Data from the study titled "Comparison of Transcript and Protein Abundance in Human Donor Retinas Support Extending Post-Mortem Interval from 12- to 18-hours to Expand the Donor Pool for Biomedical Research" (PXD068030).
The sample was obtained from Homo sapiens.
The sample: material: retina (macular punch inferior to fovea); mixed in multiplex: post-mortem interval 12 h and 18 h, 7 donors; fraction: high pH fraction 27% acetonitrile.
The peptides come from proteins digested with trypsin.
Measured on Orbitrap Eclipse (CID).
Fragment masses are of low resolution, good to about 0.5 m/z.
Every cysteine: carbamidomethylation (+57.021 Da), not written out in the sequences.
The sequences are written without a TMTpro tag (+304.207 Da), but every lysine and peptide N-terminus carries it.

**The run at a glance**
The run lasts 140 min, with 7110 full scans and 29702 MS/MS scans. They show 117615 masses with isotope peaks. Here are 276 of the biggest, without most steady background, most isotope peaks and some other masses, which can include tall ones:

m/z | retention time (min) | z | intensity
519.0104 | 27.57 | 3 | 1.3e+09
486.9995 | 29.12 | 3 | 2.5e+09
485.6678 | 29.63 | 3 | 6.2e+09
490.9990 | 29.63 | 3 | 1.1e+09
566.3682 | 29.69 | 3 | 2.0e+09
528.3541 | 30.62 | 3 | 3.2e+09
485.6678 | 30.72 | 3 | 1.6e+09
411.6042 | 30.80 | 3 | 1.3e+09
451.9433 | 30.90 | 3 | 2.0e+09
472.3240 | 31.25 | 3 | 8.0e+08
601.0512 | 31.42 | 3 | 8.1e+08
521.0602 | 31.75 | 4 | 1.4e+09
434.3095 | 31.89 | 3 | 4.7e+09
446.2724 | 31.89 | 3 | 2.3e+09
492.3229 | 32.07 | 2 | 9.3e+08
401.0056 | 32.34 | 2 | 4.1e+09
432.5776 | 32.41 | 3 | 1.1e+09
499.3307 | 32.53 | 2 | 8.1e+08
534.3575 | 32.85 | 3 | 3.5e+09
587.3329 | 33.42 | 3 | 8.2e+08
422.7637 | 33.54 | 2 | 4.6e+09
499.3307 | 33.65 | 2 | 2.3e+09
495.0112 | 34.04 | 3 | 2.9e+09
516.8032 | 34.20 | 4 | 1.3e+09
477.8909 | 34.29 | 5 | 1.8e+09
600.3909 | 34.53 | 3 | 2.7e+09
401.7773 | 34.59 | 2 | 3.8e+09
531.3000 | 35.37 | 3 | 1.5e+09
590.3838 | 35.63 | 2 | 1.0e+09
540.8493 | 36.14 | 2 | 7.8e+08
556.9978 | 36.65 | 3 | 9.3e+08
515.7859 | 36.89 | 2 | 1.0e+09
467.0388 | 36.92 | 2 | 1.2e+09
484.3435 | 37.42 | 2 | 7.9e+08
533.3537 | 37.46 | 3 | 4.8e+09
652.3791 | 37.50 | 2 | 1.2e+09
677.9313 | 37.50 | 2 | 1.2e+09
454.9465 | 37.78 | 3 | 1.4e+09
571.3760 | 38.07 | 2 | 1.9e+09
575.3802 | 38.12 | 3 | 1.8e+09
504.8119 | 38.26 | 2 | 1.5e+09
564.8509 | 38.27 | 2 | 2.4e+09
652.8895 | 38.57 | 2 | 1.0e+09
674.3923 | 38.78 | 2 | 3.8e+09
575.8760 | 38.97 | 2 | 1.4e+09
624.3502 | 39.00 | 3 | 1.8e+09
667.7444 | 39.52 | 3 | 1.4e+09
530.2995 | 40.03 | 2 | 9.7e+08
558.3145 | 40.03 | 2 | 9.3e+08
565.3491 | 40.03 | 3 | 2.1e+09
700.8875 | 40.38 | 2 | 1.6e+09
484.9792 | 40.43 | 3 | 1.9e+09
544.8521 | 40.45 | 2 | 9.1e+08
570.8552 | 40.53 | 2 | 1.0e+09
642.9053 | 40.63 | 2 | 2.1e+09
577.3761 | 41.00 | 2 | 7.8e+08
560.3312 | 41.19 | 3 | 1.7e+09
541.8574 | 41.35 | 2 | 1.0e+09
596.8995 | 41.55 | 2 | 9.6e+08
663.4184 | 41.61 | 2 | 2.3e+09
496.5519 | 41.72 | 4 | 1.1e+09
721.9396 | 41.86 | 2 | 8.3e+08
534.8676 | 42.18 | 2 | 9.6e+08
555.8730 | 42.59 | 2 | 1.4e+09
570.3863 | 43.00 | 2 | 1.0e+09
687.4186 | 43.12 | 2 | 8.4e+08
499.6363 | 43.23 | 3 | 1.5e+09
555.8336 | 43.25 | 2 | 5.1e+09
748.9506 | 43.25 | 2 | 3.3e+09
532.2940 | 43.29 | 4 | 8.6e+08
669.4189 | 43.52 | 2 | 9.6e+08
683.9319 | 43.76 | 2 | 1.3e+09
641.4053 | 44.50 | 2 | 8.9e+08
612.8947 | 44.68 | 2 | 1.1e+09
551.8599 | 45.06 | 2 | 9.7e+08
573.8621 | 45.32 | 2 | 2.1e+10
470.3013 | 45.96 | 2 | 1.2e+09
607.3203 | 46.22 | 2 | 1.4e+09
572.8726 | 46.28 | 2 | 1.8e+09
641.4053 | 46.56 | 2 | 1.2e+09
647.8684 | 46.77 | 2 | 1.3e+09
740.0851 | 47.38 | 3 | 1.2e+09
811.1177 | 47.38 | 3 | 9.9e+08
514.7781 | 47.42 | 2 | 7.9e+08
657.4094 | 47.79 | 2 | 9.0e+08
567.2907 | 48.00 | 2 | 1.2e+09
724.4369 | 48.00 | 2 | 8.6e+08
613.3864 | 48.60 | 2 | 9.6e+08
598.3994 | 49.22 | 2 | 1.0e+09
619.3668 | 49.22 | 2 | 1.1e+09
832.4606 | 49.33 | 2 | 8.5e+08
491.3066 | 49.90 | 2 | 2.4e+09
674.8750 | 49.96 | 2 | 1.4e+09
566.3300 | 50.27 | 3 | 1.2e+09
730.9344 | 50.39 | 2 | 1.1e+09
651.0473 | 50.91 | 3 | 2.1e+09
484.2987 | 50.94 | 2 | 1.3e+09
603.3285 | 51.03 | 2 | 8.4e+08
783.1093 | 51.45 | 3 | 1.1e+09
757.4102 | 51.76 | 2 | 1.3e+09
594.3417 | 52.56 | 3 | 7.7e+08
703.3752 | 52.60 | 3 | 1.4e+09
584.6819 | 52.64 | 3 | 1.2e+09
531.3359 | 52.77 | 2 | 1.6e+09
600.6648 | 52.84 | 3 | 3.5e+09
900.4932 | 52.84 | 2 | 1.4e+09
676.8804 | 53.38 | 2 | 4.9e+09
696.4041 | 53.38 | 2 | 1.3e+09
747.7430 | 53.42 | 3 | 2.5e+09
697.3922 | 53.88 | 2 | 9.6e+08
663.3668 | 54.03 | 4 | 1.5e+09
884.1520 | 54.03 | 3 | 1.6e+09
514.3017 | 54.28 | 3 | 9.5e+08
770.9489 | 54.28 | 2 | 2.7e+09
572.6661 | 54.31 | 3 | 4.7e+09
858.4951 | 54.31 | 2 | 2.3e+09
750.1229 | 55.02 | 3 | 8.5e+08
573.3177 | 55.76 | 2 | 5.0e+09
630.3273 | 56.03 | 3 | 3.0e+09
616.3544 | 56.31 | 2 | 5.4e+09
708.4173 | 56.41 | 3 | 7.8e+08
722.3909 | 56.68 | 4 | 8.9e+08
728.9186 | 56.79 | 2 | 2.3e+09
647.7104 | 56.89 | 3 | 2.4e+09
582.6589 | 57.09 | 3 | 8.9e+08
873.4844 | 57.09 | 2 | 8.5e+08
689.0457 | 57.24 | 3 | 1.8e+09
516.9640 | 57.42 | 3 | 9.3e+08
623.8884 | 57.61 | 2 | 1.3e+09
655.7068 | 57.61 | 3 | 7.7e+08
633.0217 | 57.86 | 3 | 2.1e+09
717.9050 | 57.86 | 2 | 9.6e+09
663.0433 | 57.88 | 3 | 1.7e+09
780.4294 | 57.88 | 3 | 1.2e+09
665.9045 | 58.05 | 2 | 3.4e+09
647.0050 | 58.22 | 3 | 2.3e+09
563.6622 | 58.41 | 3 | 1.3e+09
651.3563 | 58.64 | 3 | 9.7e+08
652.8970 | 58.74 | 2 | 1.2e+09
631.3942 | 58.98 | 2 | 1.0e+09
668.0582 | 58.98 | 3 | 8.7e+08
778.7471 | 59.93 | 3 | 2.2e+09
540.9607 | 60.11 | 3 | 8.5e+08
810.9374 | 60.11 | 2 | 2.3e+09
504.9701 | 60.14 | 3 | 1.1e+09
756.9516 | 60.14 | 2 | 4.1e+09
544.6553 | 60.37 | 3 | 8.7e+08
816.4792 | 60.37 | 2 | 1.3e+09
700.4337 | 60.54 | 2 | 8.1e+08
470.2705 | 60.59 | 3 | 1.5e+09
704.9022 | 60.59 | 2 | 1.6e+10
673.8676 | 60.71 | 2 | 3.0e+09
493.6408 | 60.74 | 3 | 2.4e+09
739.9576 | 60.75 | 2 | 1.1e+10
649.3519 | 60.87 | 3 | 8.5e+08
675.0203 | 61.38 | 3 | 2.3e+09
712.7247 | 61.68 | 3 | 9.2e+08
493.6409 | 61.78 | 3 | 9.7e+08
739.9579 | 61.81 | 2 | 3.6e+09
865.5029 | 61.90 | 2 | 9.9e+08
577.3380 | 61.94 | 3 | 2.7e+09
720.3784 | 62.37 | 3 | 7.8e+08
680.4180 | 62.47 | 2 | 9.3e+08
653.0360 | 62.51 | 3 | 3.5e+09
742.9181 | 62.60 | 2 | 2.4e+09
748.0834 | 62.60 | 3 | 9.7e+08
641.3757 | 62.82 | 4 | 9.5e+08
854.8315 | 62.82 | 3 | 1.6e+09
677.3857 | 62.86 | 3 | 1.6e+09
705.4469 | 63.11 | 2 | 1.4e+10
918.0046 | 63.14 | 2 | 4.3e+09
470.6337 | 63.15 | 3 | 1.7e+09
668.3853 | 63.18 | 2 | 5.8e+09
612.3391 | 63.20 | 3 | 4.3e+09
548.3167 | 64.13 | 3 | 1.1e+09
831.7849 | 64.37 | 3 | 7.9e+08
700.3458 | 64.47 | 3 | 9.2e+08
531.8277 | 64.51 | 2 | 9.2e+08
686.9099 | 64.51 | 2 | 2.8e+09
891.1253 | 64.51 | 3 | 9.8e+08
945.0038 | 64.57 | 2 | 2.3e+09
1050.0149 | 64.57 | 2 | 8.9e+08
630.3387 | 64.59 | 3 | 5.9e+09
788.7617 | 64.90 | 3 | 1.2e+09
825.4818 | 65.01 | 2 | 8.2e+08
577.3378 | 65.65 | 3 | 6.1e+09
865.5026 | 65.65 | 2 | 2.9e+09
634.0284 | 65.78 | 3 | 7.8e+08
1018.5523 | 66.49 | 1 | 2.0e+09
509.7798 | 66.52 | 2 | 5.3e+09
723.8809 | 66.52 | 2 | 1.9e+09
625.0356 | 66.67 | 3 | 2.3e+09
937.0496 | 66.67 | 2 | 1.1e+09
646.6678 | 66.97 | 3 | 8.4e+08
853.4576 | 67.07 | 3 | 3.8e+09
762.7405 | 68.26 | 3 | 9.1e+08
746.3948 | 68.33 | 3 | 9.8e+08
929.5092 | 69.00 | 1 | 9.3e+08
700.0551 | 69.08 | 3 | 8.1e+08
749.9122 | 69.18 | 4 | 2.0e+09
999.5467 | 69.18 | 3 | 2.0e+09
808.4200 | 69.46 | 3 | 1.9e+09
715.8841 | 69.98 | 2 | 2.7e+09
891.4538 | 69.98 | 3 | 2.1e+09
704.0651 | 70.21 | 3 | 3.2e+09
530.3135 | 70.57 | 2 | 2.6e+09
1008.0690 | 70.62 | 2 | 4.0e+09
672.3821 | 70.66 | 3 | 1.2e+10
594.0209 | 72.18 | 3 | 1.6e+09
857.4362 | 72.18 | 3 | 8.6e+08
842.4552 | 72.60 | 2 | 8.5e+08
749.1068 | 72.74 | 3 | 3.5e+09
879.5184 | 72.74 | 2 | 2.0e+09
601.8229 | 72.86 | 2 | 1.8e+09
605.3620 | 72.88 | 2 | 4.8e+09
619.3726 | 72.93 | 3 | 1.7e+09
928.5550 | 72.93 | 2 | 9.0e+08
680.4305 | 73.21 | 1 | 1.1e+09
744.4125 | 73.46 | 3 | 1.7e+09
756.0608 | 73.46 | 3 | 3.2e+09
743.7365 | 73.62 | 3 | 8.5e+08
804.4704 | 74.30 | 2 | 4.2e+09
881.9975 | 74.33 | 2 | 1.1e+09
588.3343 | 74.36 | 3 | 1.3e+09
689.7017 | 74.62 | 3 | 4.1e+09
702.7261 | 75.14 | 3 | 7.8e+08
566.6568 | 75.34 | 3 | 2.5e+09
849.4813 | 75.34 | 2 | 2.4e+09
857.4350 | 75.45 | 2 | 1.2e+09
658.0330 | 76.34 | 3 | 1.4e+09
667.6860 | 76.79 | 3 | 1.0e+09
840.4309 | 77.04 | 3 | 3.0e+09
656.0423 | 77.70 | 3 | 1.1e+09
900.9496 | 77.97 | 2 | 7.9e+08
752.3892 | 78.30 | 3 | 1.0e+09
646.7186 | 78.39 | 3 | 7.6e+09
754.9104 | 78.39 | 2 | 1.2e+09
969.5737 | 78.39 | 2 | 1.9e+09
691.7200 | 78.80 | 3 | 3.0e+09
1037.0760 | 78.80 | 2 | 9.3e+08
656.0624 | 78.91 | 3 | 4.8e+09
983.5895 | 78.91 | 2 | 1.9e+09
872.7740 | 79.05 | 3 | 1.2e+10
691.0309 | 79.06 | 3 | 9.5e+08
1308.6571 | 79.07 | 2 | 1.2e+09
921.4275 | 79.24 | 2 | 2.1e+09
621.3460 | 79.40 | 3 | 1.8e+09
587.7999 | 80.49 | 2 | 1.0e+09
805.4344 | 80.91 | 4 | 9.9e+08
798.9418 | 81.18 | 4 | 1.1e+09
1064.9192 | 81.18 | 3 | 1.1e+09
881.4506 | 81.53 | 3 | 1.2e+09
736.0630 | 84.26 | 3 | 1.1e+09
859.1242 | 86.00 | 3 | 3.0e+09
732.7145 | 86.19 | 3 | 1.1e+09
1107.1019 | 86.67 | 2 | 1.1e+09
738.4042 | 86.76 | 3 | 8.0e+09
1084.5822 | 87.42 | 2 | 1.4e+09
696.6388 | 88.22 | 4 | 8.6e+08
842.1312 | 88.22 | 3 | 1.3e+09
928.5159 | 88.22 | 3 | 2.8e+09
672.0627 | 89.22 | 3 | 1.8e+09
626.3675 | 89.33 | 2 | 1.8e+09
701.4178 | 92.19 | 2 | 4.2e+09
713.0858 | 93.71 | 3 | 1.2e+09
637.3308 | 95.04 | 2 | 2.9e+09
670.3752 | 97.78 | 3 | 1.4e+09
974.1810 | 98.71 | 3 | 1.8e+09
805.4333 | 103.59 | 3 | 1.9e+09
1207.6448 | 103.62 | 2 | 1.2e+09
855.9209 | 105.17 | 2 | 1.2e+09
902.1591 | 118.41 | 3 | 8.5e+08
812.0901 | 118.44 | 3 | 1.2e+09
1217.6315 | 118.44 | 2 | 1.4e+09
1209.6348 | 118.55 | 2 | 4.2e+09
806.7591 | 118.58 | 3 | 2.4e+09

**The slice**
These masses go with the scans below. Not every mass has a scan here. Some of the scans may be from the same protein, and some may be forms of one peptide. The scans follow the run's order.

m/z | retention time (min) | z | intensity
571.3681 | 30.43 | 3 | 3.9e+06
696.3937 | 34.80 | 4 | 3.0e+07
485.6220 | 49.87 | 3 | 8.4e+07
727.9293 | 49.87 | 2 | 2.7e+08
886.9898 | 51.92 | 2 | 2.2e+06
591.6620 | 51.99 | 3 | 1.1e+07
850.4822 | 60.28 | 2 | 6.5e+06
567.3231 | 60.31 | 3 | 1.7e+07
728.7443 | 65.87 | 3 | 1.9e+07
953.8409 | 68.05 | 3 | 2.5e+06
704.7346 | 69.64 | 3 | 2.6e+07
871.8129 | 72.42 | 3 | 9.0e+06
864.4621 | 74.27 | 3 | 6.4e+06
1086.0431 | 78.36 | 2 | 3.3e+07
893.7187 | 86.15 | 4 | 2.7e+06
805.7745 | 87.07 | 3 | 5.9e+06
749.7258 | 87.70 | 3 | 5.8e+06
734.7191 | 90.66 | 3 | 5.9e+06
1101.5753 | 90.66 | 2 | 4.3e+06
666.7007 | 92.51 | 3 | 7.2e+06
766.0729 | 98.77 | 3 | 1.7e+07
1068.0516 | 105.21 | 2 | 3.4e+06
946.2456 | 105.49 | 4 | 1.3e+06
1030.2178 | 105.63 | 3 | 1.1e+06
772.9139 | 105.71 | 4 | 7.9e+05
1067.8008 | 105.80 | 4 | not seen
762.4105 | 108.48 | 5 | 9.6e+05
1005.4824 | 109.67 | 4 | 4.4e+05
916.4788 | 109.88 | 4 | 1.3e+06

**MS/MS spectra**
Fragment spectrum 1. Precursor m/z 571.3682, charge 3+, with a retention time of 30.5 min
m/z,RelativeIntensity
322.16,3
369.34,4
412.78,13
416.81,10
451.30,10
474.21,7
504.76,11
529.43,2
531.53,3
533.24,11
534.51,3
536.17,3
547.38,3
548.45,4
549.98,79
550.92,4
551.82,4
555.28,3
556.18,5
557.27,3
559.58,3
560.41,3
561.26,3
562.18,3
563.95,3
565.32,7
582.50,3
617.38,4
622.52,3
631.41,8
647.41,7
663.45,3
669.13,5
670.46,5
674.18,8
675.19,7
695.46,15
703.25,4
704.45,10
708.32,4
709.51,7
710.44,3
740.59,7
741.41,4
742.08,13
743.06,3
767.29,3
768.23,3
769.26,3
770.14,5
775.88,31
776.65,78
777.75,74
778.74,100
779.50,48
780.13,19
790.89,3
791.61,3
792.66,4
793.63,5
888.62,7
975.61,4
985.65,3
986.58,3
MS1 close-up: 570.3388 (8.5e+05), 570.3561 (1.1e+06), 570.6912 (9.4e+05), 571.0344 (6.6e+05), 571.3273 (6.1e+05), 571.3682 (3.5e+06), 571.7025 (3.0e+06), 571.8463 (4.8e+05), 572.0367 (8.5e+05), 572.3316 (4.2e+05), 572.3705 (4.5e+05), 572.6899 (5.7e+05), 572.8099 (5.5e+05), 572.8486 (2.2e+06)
Ion assignments: y_1+ (451.30), y_3+ (647.41), y_4+ (704.45), y_6+ (888.62), y_7+ (975.61), b_2++ (412.78), b_4++ (504.76), b_7++ (631.41), a_1+ (709.51), b_5++ or y_2-NH3+ (533.24)
Candidate: KSPSGPVK [0.99]

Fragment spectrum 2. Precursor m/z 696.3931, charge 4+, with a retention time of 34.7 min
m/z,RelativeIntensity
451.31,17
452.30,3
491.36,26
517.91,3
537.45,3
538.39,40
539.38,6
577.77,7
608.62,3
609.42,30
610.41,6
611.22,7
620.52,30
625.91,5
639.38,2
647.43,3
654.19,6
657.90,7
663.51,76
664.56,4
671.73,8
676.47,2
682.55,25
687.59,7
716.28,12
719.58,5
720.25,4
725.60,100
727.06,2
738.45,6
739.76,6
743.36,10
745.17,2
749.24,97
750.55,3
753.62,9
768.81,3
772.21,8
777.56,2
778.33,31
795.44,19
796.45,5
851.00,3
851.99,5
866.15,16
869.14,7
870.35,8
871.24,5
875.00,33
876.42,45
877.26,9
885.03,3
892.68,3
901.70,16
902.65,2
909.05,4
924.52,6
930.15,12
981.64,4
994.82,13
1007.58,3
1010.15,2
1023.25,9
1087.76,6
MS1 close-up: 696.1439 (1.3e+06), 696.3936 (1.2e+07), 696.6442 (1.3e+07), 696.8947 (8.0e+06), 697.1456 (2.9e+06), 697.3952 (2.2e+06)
Ion assignments: y_1+ (451.31), y_2+ (538.39), y_3+ (609.42), y_4+ (738.45), y_5+ (795.44), y_6+ (924.52), y_9++ (639.38), y_14++ (901.70), b_3+ (981.64), b_3++ (491.36), b_8++ (753.62), b_10++ (866.15), b_11++ (930.15), b_11+++ (620.52), b_12++ (994.82), b_12+++ (663.51), b_13++ (1023.25), b_14+++ (725.60), b_15+++ (749.24), b_16+++ (778.33), y_1+ isotope (452.30), y_2+ isotope (539.38), y_3+ isotope (610.41), y_5+ isotope (796.45)
Candidate: KEDLRPSAPQQEGEASK [0.99]

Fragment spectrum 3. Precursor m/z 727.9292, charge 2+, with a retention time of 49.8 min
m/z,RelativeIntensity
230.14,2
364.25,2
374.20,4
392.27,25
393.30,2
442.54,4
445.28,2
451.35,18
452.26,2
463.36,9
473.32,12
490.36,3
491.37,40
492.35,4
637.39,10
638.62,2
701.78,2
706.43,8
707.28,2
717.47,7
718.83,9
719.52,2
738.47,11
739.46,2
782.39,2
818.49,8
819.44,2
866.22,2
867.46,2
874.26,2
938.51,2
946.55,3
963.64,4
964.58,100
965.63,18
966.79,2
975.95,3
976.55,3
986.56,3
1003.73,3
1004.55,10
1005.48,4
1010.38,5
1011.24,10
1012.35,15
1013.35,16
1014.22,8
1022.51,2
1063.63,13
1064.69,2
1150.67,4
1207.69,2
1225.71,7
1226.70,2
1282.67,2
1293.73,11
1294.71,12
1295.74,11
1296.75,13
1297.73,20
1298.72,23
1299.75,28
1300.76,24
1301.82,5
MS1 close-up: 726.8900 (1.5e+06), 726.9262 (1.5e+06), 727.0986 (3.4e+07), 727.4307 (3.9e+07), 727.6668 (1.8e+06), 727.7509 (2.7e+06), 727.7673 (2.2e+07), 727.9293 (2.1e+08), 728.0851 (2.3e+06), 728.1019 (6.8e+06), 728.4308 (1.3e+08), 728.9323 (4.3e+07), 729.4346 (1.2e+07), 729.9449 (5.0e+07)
Ion assignments: y_1+ (451.35), y_2+ (637.39), y_3+ (738.47), y_4+ (867.46), y_5+ (964.58), y_6+ (1063.63), b_1+ (392.27), b_2+ (491.37), b_4+ (717.47), b_5+ (818.49), b_6+ (1004.55), y_5-H2O+ (946.55), b_2-H2O+ (473.32), b_6-H2O+ (986.56), a_1+ (364.25), a_2+ (463.36), a_6+ (976.55), precursor-H2O++ (718.83), b_1+ isotope (393.30), y_1+ isotope (452.26), b_2+ isotope (492.35), y_3+ isotope (739.46), b_5+ isotope (819.44), y_5+ isotope (965.63), b_6+ isotope (1005.48), y_6+ isotope (1064.69)
Candidate: SVPETWK [0.99]

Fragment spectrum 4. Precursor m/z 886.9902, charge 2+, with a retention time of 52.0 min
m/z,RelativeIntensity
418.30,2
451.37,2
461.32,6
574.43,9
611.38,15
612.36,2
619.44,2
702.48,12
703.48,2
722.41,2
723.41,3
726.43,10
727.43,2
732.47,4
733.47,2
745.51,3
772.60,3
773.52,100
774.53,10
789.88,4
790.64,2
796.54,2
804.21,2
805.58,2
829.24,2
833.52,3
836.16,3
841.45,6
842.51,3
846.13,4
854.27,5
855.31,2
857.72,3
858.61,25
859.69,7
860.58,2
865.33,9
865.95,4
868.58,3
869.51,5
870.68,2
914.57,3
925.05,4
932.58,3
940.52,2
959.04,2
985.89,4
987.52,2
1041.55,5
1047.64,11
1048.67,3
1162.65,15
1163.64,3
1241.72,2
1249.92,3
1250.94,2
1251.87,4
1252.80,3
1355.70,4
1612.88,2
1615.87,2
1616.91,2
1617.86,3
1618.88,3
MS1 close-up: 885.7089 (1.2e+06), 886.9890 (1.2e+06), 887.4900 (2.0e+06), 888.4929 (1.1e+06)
Ion assignments: y_1+ (451.37), y_2+ (611.38), y_3+ (726.43), y_4+ (841.45), y_5+ (940.52), y_6+ (1041.55), y_9+ (1355.70), b_1+ (418.30), b_3+ (619.44), b_4+ (732.47), b_5+ (833.52), b_6+ (932.58), b_7+ (1047.64), b_8+ (1162.65), b_6-H2O+ (914.57), y_2+ isotope (612.36), y_3+ isotope (727.43), b_4+ isotope (733.47), y_4+ isotope (842.51), b_7+ isotope (1048.67), b_8+ isotope (1163.64)
Candidate: INSITVDN[Deamidated]CK [0.99]

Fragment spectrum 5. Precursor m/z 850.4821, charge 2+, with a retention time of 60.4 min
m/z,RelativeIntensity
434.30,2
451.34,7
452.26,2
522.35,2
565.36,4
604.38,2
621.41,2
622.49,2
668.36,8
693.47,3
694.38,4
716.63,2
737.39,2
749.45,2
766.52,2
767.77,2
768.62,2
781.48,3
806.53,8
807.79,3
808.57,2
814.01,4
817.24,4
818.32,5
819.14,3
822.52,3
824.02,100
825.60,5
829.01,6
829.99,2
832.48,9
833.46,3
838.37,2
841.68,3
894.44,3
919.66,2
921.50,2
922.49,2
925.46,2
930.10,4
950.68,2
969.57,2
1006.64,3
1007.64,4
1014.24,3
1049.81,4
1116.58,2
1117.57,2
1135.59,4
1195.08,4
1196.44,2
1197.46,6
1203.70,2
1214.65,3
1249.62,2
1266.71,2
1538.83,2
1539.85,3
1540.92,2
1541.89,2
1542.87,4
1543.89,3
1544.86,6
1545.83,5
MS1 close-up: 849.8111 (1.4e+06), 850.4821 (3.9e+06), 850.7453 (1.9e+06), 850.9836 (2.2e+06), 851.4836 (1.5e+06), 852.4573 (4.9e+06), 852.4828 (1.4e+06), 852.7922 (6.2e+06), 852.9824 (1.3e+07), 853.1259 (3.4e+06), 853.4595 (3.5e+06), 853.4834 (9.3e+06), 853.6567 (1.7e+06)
Ion assignments: y_1+ (451.34), y_3+ (693.47), y_4+ (806.53), y_5+ (919.66), y_6+ (1006.64), y_8+ (1266.71), b_3+ (694.38), b_4+ (781.48), b_5+ (894.44), b_6+ (1007.64), precursor-H2O++ (841.68), y_1+ isotope (452.26)
Candidate: EMESILQNK [0.90]

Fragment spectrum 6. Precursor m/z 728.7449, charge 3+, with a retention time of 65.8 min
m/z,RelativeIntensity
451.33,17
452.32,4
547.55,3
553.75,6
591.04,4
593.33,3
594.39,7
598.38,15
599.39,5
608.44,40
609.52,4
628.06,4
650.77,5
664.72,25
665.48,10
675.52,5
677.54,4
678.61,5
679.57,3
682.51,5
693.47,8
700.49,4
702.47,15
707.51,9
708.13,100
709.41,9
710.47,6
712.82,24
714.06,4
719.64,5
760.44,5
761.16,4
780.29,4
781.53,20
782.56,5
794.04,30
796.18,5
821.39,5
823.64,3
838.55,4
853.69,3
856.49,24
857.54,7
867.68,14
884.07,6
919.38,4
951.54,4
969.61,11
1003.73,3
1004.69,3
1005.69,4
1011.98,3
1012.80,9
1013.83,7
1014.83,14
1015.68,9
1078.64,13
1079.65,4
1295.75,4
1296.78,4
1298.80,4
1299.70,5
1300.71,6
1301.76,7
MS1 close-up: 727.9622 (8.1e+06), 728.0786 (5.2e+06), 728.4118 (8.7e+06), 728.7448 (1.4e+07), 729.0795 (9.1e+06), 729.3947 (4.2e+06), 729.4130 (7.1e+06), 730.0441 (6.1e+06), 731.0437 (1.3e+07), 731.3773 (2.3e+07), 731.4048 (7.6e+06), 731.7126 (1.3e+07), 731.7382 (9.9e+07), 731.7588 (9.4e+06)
Ion assignments: y_1+ (451.33), y_2+ (598.38), y_4+ (856.49), y_5+ (969.61), y_9++ (702.47), y_12++ (884.07), b_3+ (682.51), b_4+ (781.53), b_7+ (1078.64), b_8++ (608.44), b_9++ (664.72), b_11++ (794.04), b_12++ (867.68), y_3-H2O+ (709.41), y_4-H2O+ (838.55), y_5-H2O+ (951.54), y_1+ isotope (452.32), b_4+ isotope (782.56), y_4+ isotope (857.54), b_7+ isotope (1079.65)
Candidate: ITYVPAEHLEEFK [0.99]

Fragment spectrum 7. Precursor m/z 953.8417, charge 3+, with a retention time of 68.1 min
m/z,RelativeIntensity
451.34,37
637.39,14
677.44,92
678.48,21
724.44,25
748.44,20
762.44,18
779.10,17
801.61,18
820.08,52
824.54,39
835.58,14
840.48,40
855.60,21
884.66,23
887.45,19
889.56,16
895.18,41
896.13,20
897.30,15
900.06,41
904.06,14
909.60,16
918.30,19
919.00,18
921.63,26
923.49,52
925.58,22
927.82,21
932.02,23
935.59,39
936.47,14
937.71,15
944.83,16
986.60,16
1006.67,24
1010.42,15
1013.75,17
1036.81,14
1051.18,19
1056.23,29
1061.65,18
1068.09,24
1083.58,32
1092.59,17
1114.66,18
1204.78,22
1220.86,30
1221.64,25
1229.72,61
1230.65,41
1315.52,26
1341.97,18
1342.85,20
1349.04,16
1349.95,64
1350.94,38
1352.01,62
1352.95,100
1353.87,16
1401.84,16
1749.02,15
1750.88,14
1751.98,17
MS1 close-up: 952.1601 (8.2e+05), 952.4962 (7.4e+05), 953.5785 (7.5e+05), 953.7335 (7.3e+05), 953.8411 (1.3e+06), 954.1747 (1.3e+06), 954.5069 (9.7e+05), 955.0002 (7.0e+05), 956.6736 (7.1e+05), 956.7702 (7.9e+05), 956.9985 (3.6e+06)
Ion assignments: y_1+ (451.34), y_2+ (637.39), y_3+ (724.44), y_4+ (887.45), y_11++ (1006.67), y_12++ (1056.23), b_4+ (748.44), b_8++ (762.44), b_9++ (820.08), b_10++ (884.66), b_12++ (986.60), b_13++ (1068.09), b_15++ (1204.78), y_7+ or y_15++ (1220.86)
Candidate: ISQDVDKEDEFGYSWK isolated at M+1 [0.99]

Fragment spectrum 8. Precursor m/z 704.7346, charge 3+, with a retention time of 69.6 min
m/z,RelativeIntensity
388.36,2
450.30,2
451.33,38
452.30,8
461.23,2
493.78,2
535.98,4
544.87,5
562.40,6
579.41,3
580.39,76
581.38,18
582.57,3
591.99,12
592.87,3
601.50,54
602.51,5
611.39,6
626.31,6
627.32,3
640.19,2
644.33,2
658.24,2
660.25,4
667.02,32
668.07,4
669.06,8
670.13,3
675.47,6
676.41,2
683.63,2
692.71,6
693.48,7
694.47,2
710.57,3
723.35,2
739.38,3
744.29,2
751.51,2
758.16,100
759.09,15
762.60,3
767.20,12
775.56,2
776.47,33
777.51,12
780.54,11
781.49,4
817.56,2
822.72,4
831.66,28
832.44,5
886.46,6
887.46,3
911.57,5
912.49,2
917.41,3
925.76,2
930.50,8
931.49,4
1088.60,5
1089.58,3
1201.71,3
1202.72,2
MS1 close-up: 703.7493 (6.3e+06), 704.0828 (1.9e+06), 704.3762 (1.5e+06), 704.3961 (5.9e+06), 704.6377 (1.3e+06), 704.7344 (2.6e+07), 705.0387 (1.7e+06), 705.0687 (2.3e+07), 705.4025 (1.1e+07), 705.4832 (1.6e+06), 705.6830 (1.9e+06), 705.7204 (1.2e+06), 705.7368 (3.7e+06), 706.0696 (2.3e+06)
Ion assignments: y_1+ (451.33), y_2+ (580.39), y_3+ (693.48), y_4+ (780.54), y_5+ (911.57), y_9++ (669.06), b_4+ (776.47), b_7+ (1088.60), b_7++ (544.87), b_8+ (1201.71), b_8++ (601.50), b_9++ (667.02), b_12++ (831.66), y_4-H2O+ (762.60), b_11-H2O++ (758.16), b_11++ or y_11-H2O++ (767.20), y_1+ isotope (452.30), y_2+ isotope (581.38), y_3+ isotope (694.47), b_4+ isotope (777.51), y_4+ isotope (781.49), y_5+ isotope (912.49), b_7+ isotope (1089.58), b_8+ isotope (1202.72)
Candidate: EQLTPSQIMSLEK [0.99]

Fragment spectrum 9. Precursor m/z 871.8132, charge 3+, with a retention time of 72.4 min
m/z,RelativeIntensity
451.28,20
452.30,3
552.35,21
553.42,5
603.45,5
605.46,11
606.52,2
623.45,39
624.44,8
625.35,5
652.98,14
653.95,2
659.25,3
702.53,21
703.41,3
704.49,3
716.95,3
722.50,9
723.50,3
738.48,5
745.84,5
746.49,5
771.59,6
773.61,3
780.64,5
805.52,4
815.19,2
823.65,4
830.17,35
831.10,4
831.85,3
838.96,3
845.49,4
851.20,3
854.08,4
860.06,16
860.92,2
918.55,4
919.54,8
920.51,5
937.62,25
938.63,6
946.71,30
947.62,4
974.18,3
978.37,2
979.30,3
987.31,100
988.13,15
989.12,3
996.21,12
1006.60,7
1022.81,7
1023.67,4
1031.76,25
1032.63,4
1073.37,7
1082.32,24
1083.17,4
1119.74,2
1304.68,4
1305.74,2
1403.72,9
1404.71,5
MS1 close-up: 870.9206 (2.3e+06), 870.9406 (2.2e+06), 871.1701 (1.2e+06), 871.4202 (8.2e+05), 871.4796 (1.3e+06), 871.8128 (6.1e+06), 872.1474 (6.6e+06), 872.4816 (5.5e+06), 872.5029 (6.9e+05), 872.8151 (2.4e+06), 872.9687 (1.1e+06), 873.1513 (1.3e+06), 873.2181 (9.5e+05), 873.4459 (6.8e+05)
Ion assignments: y_1+ (451.28), y_2+ (552.35), y_3+ (623.45), y_4+ (722.50), y_5+ (823.65), y_6+ (937.62), b_6+ (918.55), b_10+ (1304.68), b_10++ (652.98), b_11+ (1403.72), b_11++ (702.53), b_14++ (838.96), b_16++ (946.71), b_17++ (996.21), b_18++ (1031.76), y_4-H2O+ (704.49), y_6-H2O+ (919.54), b_14-H2O++ (830.17), b_17-H2O++ (987.31), a_3+ or y_3-H2O+ (605.46), b_19++ or y_19-NH3++ (1082.32), y_1+ isotope (452.30), y_2+ isotope (553.42), y_3+ isotope (624.44), y_4+ isotope (723.50), y_6+ isotope (938.63), b_10+ isotope (1305.74), b_11+ isotope (1404.71)
Candidate: EQAN[Deamidated]AVSEAVVSSVNTVATK [0.75]; else EQ[Deamidated]ANAVSEAVVSSVNTVATK [0.15]
The fragments leave the site open.

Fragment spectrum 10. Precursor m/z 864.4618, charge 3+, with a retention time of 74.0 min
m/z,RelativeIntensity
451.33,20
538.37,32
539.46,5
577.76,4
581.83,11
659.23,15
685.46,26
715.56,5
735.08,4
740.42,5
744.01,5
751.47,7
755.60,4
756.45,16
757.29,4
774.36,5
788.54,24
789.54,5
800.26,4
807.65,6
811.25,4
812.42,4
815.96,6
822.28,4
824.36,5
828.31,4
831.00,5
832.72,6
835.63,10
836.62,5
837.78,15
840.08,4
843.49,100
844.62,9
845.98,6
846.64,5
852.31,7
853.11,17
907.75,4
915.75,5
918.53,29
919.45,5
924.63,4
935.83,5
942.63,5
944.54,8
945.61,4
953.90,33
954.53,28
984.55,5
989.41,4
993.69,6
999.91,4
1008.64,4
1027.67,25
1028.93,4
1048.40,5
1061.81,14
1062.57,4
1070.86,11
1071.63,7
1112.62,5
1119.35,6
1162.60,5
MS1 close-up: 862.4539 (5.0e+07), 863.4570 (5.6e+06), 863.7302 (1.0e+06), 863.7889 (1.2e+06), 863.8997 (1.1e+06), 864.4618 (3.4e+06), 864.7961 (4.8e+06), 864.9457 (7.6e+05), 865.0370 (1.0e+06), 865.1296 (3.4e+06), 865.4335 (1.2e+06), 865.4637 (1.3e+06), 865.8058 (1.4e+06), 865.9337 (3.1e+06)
Ion assignments: y_1+ (451.33), y_2+ (538.37), y_3+ (685.46), y_4+ (756.45), y_6+ (944.54), y_9++ (659.23), y_10++ (740.42), b_4+ (788.54), b_6+ (984.55), b_7+ (1112.62), b_12++ (853.11), b_13++ (918.53), b_14++ (953.90), b_15++ (1027.67), y_2+ isotope (539.46), y_4+ isotope (757.29), b_4+ isotope (789.54), y_6+ isotope (945.61)
Candidate: QLIEPVQYDEQGMAFSK [0.99]

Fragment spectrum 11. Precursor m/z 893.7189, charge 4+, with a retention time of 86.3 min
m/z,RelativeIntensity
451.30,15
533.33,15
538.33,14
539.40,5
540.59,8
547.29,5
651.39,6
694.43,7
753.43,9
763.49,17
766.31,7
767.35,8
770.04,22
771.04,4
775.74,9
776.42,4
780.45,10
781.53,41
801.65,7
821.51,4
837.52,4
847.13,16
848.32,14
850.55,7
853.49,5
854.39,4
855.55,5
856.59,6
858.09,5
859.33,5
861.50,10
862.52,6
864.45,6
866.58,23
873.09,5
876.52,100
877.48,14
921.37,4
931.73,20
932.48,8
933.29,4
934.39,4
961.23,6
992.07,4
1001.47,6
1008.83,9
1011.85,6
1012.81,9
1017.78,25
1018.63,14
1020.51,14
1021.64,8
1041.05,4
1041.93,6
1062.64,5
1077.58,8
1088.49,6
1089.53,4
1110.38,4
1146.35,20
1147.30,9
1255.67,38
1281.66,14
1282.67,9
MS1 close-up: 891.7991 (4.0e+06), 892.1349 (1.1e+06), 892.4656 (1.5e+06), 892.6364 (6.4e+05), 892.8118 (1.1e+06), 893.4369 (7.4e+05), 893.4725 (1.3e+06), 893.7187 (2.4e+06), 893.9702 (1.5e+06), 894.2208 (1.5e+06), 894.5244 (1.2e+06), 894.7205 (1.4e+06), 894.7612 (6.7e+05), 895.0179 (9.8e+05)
Ion assignments: y_1+ (451.30), y_2+ (538.33), y_3+ (651.39), y_4+ (780.45), y_11++ (770.04), y_14++ (931.73), y_18++ (1146.35), b_6+ (861.50), b_10+ (1281.66), b_17++ (1017.78), y_4-NH3+ (763.49), y_5-NH3+ (876.52), b_14-H2O++ (847.13), y_2+ isotope (539.40), b_6+ isotope (862.52), y_5-NH3+ isotope (877.48)
Candidate: SSTPAIFASDPATCPIIPGCETTIEISK [0.90]

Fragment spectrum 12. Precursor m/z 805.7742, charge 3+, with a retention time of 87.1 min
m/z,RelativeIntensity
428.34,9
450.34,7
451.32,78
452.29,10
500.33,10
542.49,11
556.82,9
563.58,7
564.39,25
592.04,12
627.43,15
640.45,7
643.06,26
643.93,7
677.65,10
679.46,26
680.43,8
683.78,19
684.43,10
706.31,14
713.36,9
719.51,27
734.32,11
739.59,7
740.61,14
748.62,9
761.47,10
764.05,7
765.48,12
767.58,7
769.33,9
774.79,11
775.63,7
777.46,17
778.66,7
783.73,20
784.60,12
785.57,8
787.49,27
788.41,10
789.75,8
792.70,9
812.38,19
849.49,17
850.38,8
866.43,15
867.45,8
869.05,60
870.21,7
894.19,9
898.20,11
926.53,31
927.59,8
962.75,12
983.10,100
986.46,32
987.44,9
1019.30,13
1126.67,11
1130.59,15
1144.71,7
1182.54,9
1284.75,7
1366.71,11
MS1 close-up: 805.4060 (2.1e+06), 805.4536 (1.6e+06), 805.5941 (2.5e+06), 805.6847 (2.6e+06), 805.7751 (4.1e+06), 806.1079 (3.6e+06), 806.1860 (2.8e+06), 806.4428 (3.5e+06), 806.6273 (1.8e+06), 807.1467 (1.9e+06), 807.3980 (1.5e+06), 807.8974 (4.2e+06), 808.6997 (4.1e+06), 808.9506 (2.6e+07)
Ion assignments: y_1+ (451.32), y_2+ (564.39), y_3+ (679.46), y_5+ (849.49), b_3+ (640.45), b_6+ (986.46), b_8+ (1182.54), b_8++ (592.04), b_9++ (627.43), b_10+ (1366.71), b_10++ (683.78), b_11++ (719.51), b_13++ (812.38), b_14++ (869.05), b_15++ (926.53), b_16++ (983.10), y_8-H2O+ (1144.71), y_1+ isotope (452.29), y_3+ isotope (680.43), y_5+ isotope (850.38), b_6+ isotope (987.44)
Candidate: N[Deamidated]GYSCVPVALAEGLDIK [0.95]

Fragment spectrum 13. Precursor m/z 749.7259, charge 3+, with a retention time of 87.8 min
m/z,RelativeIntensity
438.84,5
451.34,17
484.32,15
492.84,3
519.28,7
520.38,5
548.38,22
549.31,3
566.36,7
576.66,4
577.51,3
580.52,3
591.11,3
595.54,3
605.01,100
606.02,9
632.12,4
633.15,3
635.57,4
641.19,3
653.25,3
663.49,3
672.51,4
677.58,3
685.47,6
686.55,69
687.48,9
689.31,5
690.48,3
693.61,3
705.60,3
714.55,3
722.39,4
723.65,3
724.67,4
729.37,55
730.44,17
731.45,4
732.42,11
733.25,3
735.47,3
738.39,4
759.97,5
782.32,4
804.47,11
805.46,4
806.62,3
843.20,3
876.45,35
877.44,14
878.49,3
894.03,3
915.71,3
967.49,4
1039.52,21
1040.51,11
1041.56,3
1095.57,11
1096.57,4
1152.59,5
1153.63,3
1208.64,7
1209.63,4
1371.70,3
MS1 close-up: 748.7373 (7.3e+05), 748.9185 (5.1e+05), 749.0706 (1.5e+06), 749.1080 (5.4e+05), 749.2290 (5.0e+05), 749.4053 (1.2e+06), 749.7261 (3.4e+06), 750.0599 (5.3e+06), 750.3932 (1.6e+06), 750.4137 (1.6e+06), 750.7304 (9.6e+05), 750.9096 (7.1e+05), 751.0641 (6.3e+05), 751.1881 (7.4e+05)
Ion assignments: y_6+ (729.37), y_7+ (876.45), y_8+ (1039.52), y_9+ (1152.59), y_11++ (722.39), b_4+ (689.31), b_5+ (804.47), b_6+ (967.49), b_6++ (484.32), b_7+ (1095.57), b_8+ (1208.64), b_8++ (605.01), b_9+ (1371.70), b_9++ (686.55), b_10++ (759.97), a_3+ (548.38), b_4+ isotope (690.48), y_6+ isotope (730.44), b_5+ isotope (805.46), y_7+ isotope (877.44), y_8+ isotope (1040.51), b_7+ isotope (1096.57), y_9+ isotope (1153.63), b_8+ isotope (1209.63)
Candidate: VN[Deamidated]GIDYQLYFPITQDR [0.95]

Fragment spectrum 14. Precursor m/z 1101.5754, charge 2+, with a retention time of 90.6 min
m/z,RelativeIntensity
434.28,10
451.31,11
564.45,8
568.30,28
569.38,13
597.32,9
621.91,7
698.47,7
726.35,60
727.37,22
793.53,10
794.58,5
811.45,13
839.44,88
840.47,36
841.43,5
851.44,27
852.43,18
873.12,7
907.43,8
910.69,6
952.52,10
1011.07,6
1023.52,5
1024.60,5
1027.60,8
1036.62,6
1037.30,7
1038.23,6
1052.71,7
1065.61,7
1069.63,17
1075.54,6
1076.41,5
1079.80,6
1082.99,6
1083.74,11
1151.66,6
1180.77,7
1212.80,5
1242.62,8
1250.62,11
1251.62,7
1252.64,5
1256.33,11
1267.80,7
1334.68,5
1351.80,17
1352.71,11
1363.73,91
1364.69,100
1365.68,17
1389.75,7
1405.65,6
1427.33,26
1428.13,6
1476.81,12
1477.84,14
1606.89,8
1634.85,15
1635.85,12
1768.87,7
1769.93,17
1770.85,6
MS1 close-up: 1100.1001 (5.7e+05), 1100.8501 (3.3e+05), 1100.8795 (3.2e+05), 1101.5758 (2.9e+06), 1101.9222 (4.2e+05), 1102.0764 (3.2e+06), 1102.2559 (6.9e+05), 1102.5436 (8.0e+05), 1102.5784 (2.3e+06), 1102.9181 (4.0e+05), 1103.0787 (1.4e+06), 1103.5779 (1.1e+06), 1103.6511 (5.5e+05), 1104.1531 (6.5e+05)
Ion assignments: y_4+ (568.30), y_7+ (851.44), y_8+ (952.52), y_9+ (1065.61), y_12+ (1363.73), y_13+ (1476.81), y_15+ (1768.87), b_1+ (434.28), b_2+ (597.32), b_3+ (726.35), b_4+ (839.44), b_6+ (1023.52), b_8+ (1250.62), b_9+ (1351.80), b_12+ (1634.85), y_3-H2O+ (451.31), b_9-NH3+ (1334.68), a_3+ (698.47), a_4+ (811.45), b_3+ isotope (727.37), b_4+ isotope (840.47), y_7+ isotope (852.43), b_8+ isotope (1251.62), b_9+ isotope (1352.71), b_12+ isotope (1635.85)
Candidate: EYEIPSNLTPADVFFR [0.99]

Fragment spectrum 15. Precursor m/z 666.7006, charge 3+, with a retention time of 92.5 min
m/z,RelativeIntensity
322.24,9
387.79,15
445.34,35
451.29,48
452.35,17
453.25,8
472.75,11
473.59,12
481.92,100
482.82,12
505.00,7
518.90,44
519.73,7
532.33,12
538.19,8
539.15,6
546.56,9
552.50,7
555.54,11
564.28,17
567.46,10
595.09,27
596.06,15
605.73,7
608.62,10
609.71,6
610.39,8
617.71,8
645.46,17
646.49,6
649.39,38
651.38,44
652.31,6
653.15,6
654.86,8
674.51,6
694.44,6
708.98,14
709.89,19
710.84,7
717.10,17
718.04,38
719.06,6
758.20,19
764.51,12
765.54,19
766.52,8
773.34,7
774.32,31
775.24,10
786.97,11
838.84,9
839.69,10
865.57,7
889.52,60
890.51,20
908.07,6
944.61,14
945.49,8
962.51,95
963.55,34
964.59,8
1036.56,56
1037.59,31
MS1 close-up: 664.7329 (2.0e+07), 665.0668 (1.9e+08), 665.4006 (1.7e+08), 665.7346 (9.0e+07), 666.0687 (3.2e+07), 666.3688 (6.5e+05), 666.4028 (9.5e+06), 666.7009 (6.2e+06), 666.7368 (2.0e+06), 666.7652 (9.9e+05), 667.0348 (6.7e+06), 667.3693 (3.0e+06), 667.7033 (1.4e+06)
Ion assignments: y_2+ (322.24), y_3+ (451.29), y_4+ (564.28), y_5+ (651.38), y_6+ (764.51), y_7+ (865.57), y_8+ (962.51), y_8++ (481.92), y_9++ (555.54), b_2+ (532.33), b_3+ (645.46), b_5+ (889.52), b_6+ (1036.56), b_6++ (518.90), b_7++ (567.46), b_8++ (617.71), b_9++ (674.51), b_10++ (718.04), b_12++ (838.84), y_8-H2O++ (472.75), b_10-H2O++ (708.98), b_11-H2O++ (765.54), y_3+ isotope (452.35), b_3+ isotope (646.49), y_5+ isotope (652.31), b_5+ isotope (890.51), y_8+ isotope (963.55), b_6+ isotope (1037.59)
Candidate: QVLEDFPTISLEFR [0.99]

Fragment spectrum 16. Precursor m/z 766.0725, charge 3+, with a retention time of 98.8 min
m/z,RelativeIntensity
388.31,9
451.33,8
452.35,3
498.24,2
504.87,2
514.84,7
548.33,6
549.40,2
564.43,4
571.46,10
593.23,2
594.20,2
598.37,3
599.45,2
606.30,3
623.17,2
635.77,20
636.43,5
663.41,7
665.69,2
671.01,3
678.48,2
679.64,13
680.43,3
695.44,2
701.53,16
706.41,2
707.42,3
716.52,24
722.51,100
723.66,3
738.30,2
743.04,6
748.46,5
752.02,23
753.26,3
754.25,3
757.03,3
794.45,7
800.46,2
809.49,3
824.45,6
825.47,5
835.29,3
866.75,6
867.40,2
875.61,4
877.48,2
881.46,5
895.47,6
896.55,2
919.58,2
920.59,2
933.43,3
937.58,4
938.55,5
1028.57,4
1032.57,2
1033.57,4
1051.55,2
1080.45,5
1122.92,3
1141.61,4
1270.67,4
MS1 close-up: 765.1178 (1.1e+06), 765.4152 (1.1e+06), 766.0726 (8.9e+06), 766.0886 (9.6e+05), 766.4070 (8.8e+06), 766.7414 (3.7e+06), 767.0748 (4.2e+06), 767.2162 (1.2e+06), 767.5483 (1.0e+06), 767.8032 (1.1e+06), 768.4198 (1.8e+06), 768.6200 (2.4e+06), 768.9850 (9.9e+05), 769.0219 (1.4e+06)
Ion assignments: y_2+ (564.43), y_4+ (794.45), y_5+ (895.47), b_5+ (881.46), b_6+ (1028.57), b_7+ (1141.61), b_7++ (571.46), b_8+ (1270.67), b_8++ (635.77), b_9++ (701.53), b_10++ (752.02), b_11++ (809.49), b_13+++ (722.51), y_5+ isotope (896.55)
Candidate: DVYAQFLEMTDDKL [0.90]

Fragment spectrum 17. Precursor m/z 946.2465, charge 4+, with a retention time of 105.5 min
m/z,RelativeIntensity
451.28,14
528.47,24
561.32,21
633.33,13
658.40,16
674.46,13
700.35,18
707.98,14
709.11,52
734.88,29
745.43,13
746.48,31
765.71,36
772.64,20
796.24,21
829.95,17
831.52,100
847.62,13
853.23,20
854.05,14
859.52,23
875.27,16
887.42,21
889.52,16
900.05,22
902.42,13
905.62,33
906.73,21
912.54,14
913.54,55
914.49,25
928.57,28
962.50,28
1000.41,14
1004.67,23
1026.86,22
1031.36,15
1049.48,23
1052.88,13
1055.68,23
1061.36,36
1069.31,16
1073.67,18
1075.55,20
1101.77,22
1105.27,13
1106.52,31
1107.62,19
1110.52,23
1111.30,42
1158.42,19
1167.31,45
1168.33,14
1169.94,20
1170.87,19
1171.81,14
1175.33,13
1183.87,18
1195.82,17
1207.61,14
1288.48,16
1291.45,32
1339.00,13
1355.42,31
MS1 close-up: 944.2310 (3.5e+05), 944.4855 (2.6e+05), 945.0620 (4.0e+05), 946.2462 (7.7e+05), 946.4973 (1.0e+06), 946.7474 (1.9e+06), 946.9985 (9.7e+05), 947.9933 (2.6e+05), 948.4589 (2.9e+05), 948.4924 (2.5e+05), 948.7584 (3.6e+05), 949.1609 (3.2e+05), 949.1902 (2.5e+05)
Ion assignments: y_5+ (561.32), y_6+ (674.46), y_7+ (745.43), y_8+ (905.62), y_9+ (962.50), y_10+ (1049.48), y_11+ (1106.52), y_12+ (1207.61), y_18++ (831.52), y_22++ (1075.55), y_24++ (1183.87), y_26++ (1291.45), y_27++ (1355.42), b_3+ (633.33), b_4+ (746.48), b_5+ (859.52), b_7+ (1073.67), b_10++ (709.11), b_17++ (1110.52), b_18++ (1167.31), b_19++ (1195.82), b_22++ (1288.48), b_23++ (1339.00), y_8-H2O+ (887.42), b_7-H2O+ (1055.68), b_17-H2O++ (1101.77), y_8+ isotope (906.73), y_11+ isotope (1107.62)
Candidate: EAQLLTLQNTSEFDILVIGGGATGSGCALDAVTR [0.90]

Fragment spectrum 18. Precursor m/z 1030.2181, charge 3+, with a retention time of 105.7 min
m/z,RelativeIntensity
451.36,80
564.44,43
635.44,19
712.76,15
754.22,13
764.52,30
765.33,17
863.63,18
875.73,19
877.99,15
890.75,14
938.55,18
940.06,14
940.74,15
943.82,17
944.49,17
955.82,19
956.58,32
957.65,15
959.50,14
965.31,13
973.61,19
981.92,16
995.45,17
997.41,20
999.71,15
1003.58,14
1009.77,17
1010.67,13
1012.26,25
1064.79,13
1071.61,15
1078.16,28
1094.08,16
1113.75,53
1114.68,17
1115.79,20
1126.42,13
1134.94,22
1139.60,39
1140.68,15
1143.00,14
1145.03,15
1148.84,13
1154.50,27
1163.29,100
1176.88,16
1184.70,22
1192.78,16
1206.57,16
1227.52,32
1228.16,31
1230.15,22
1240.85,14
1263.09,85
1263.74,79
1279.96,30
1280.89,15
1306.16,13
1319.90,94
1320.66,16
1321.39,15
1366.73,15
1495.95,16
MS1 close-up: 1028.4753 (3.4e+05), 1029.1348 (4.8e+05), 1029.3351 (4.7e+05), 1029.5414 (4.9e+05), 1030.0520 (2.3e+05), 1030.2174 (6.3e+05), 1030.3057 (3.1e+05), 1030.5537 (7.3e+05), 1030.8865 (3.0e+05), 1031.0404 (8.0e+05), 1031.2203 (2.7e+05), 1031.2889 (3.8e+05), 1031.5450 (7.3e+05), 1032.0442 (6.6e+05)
Ion assignments: y_1+ (451.36), y_2+ (564.44), y_3+ (635.44), y_4+ (764.52), y_5+ (863.63), y_8+ (1192.78), b_9+ (1366.73), b_10+ (1495.95), b_16++ (1078.16), b_17++ (1113.75), b_18++ (1163.29), b_19++ (1227.52), b_21++ (1319.90), b_14-H2O++ (940.06), b_7+ or y_18++ (1139.60), b_20++ or y_20++ (1263.09), y_4+ isotope (765.33)
Candidate: LM[Oxidation]FVNDVNLENSSLEEAVEALK [0.99]

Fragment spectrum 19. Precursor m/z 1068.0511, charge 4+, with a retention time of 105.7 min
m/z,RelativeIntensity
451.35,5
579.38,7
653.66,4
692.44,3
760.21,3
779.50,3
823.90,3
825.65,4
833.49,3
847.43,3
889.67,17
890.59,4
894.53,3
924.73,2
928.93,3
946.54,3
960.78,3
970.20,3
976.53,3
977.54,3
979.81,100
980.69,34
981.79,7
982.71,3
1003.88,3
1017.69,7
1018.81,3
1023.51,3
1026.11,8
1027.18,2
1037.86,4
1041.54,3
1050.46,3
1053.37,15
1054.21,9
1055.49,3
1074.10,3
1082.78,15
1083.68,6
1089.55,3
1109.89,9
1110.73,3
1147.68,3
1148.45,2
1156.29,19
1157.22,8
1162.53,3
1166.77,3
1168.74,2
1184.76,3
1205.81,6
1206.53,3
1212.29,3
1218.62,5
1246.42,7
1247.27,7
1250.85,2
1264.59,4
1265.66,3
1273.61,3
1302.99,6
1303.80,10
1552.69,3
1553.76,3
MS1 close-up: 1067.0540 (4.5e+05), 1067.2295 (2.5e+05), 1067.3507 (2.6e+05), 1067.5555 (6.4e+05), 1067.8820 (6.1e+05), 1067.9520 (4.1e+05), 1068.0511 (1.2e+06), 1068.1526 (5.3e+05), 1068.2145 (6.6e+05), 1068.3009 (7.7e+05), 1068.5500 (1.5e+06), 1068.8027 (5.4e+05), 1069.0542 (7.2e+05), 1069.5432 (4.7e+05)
Ion assignments: y_1+ (451.35), y_14++ (979.81), y_15++ (1053.37), y_16++ (1109.89), y_18++ (1246.42), b_5+ (847.43), b_6+ (976.53), b_7+ (1089.55), b_8+ (1218.62), b_13++ (889.67), b_15++ (1026.11), b_16++ (1082.78), b_17++ (1156.29)
Candidate: DGQEIELECGTQLCLLFPPDESIDLYQVIHK isolated at M+1 [0.85]; else something unlisted [0.15]

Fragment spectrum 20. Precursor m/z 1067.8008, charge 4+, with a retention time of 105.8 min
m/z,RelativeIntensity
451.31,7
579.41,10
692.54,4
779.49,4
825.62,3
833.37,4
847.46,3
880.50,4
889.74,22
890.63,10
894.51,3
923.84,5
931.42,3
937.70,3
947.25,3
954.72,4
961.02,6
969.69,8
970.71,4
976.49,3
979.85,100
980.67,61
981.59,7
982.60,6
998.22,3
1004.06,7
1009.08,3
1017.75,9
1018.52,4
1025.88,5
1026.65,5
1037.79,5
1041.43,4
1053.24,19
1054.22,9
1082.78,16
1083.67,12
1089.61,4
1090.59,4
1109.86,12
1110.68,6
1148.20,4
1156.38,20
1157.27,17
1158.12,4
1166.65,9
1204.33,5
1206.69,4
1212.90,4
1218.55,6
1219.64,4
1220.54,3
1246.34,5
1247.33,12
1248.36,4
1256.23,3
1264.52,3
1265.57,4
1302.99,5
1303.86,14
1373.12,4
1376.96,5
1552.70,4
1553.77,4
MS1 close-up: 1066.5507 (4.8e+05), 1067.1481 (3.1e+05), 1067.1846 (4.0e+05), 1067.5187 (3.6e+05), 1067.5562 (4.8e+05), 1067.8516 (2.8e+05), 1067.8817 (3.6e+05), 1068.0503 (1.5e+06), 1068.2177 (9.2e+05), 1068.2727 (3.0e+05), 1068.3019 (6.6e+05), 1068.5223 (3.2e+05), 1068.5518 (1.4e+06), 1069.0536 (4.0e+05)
Ion assignments: y_1+ (451.31), y_14++ (979.85), y_15++ (1053.24), y_16++ (1109.86), y_18++ (1246.34), b_5+ (847.46), b_6+ (976.49), b_7+ (1089.61), b_8+ (1218.55), b_13++ (889.74), b_16++ (1082.78), b_17++ (1156.38), b_8+ isotope (1219.64)
Candidate: DGQEIELECGTQLCLLFPPDESIDLYQVIHK [0.90]

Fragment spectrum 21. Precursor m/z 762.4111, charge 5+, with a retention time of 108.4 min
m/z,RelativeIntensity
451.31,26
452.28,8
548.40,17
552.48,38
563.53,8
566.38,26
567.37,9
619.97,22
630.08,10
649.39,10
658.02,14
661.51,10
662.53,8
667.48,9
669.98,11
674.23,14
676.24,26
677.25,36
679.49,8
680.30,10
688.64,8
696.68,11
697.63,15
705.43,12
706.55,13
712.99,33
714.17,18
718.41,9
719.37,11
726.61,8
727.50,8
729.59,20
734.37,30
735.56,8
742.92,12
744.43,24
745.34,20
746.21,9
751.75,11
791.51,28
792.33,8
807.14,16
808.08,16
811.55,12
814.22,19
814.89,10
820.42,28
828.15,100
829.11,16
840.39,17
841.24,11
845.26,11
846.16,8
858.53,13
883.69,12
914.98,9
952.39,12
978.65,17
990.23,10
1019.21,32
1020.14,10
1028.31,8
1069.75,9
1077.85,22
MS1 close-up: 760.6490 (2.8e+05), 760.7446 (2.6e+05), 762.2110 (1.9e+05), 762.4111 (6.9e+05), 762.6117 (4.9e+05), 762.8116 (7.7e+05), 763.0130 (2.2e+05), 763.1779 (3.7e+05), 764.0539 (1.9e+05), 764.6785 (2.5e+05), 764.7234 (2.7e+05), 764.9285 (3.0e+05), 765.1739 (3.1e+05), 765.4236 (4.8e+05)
Ion assignments: -
Candidate: unidentified

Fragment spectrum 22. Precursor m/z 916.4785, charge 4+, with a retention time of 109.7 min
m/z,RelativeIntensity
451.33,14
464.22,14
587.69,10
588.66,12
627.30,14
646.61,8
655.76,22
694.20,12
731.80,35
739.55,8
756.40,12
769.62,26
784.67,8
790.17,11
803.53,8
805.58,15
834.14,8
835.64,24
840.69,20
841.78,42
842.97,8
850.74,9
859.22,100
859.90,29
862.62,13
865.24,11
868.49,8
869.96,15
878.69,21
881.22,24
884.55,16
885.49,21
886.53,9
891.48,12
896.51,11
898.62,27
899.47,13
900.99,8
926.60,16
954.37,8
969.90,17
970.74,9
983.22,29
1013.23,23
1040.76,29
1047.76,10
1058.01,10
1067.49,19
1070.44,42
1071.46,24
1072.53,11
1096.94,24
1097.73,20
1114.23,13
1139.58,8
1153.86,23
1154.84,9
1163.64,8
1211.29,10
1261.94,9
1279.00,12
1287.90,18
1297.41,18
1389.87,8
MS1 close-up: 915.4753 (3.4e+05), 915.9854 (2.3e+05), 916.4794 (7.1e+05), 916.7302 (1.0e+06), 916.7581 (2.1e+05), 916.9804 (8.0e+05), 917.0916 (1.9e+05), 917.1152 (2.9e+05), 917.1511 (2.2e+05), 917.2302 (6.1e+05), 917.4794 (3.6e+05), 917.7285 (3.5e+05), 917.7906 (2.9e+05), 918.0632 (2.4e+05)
Ion assignments: y_4+ (464.22), y_5+ (627.30), y_6+ (756.40), y_7+ (885.49), y_8+ (1013.23), y_9+ (1070.44), b_6++ (646.61), b_8++ (739.55), b_9++ (790.17), b_10++ (869.96), b_11++ (926.60), b_12++ (983.22), b_13++ (1040.76), b_15++ (1153.86), b_16++ (1211.29), b_17++ (1261.94), b_18++ (1297.41), b_20++ (1389.87), y_7-NH3+ (868.49), y_7+ isotope (886.53), y_9+ isotope (1071.46)
Candidate: KQVVIDGETCLLDILDTAGQEEYSAMR [0.99]

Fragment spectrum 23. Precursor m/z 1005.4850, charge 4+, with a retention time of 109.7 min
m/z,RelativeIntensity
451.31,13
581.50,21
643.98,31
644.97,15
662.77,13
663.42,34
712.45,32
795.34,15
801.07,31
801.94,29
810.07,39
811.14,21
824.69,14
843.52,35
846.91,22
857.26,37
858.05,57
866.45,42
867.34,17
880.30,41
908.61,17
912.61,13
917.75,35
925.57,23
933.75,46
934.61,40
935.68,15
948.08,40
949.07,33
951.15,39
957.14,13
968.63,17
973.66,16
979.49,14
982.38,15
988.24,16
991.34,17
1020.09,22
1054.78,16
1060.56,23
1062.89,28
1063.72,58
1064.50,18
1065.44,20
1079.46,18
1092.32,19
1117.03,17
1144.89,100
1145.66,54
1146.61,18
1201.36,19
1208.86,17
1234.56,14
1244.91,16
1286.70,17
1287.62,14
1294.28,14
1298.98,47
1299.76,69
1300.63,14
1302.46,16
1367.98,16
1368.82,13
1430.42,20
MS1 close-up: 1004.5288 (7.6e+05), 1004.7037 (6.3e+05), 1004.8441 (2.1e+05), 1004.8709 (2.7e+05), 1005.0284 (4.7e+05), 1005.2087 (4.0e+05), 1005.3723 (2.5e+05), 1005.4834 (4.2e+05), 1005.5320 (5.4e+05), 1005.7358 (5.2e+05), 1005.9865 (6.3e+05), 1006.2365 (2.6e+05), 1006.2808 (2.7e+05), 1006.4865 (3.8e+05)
Ion assignments: y_7+ (880.30), y_16++ (933.75), y_17++ (991.34), y_19++ (1062.89), y_20++ (1144.89), y_21++ (1201.36), y_22++ (1244.91), b_2+ (581.50), b_8+ (1286.70), b_21++ (1367.98), b_17-H2O++ (1117.03), b_8+ isotope (1287.62)
Candidate: FECTESEVMNSLYSGDPQDQLAVAYHLIIDNR [0.90]

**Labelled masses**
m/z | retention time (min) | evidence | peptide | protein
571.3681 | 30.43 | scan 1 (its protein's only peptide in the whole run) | KSPSGPVK | C2orf49 (rests on one peptide)
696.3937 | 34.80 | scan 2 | KEDLRPSAPQQEGEASK | SNCG
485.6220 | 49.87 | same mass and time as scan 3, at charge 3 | SVPETWK | PRPH2
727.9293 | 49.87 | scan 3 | SVPETWK | PRPH2
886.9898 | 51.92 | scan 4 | INSITVDN[Deamidated]CK | CAP1
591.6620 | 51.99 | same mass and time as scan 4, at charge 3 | INSITVDN[Deamidated]CK | CAP1
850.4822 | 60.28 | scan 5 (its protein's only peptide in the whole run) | EMESILQNK | SCRN3 (rests on one peptide)
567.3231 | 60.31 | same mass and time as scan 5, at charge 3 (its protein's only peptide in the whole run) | EMESILQNK | SCRN3 (rests on one peptide)
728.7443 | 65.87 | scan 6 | ITYVPAEHLEEFK | MPDZ
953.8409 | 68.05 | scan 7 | ISQDVDKEDEFGYSWK isolated at M+1 | MPDZ
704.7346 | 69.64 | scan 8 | EQLTPSQIMSLEK | TFAM
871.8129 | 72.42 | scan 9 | EQAN[Deamidated]AVSEAVVSSVNTVATK (site uncertain) | SNCG
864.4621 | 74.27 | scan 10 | QLIEPVQYDEQGMAFSK | MRPS9
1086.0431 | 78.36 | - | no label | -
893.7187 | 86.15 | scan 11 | SSTPAIFASDPATCPIIPGCETTIEISK | MPDZ
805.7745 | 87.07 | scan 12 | N[Deamidated]GYSCVPVALAEGLDIK | KDM1A
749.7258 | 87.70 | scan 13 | VN[Deamidated]GIDYQLYFPITQDR | MRPS9
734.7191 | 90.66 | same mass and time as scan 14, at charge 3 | EYEIPSNLTPADVFFR | NUP133
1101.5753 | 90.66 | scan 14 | EYEIPSNLTPADVFFR | NUP133
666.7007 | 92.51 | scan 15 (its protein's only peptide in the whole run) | QVLEDFPTISLEFR | FDFT1 (rests on one peptide)
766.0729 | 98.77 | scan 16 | DVYAQFLEMTDDKL | WDR45B
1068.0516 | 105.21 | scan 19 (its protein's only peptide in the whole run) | DGQEIELECGTQLCLLFPPDESIDLYQVIHK isolated at M+1 | YTHDC1 (rests on one peptide)
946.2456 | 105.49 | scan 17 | EAQLLTLQNTSEFDILVIGGGATGSGCALDAVTR | GPD2
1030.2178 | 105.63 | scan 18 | LM[Oxidation]FVNDVNLENSSLEEAVEALK | MPDZ
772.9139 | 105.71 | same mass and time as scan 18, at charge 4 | LM[Oxidation]FVNDVNLENSSLEEAVEALK | MPDZ
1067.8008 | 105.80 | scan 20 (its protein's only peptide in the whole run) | DGQEIELECGTQLCLLFPPDESIDLYQVIHK | YTHDC1 (rests on one peptide)
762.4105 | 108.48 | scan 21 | no label | -
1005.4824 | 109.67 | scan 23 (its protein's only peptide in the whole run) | FECTESEVMNSLYSGDPQDQLAVAYHLIIDNR | PRKAA2 (rests on one peptide)
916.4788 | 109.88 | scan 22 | KQVVIDGETCLLDILDTAGQEEYSAMR | HRAS (or a close relative)

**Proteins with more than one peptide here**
- Scans 2 and 9: 2 peptides of Gamma-synuclein (SNCG, O76070). These scans cover residues 61-80 and 97-113 of its 127 residues.
- Scans 6, 7, 11 and 18: 4 peptides of Multiple PDZ domain protein (MPDZ, O75970). These scans cover residues 751-772, 1086-1098, 1320-1335 and 1607-1634 of its 2070 residues.
- Scans 10 and 13: 2 peptides of Small ribosomal subunit protein uS9m (MRPS9, P82933). These scans cover residues 255-271 and 295-310 of its 396 residues.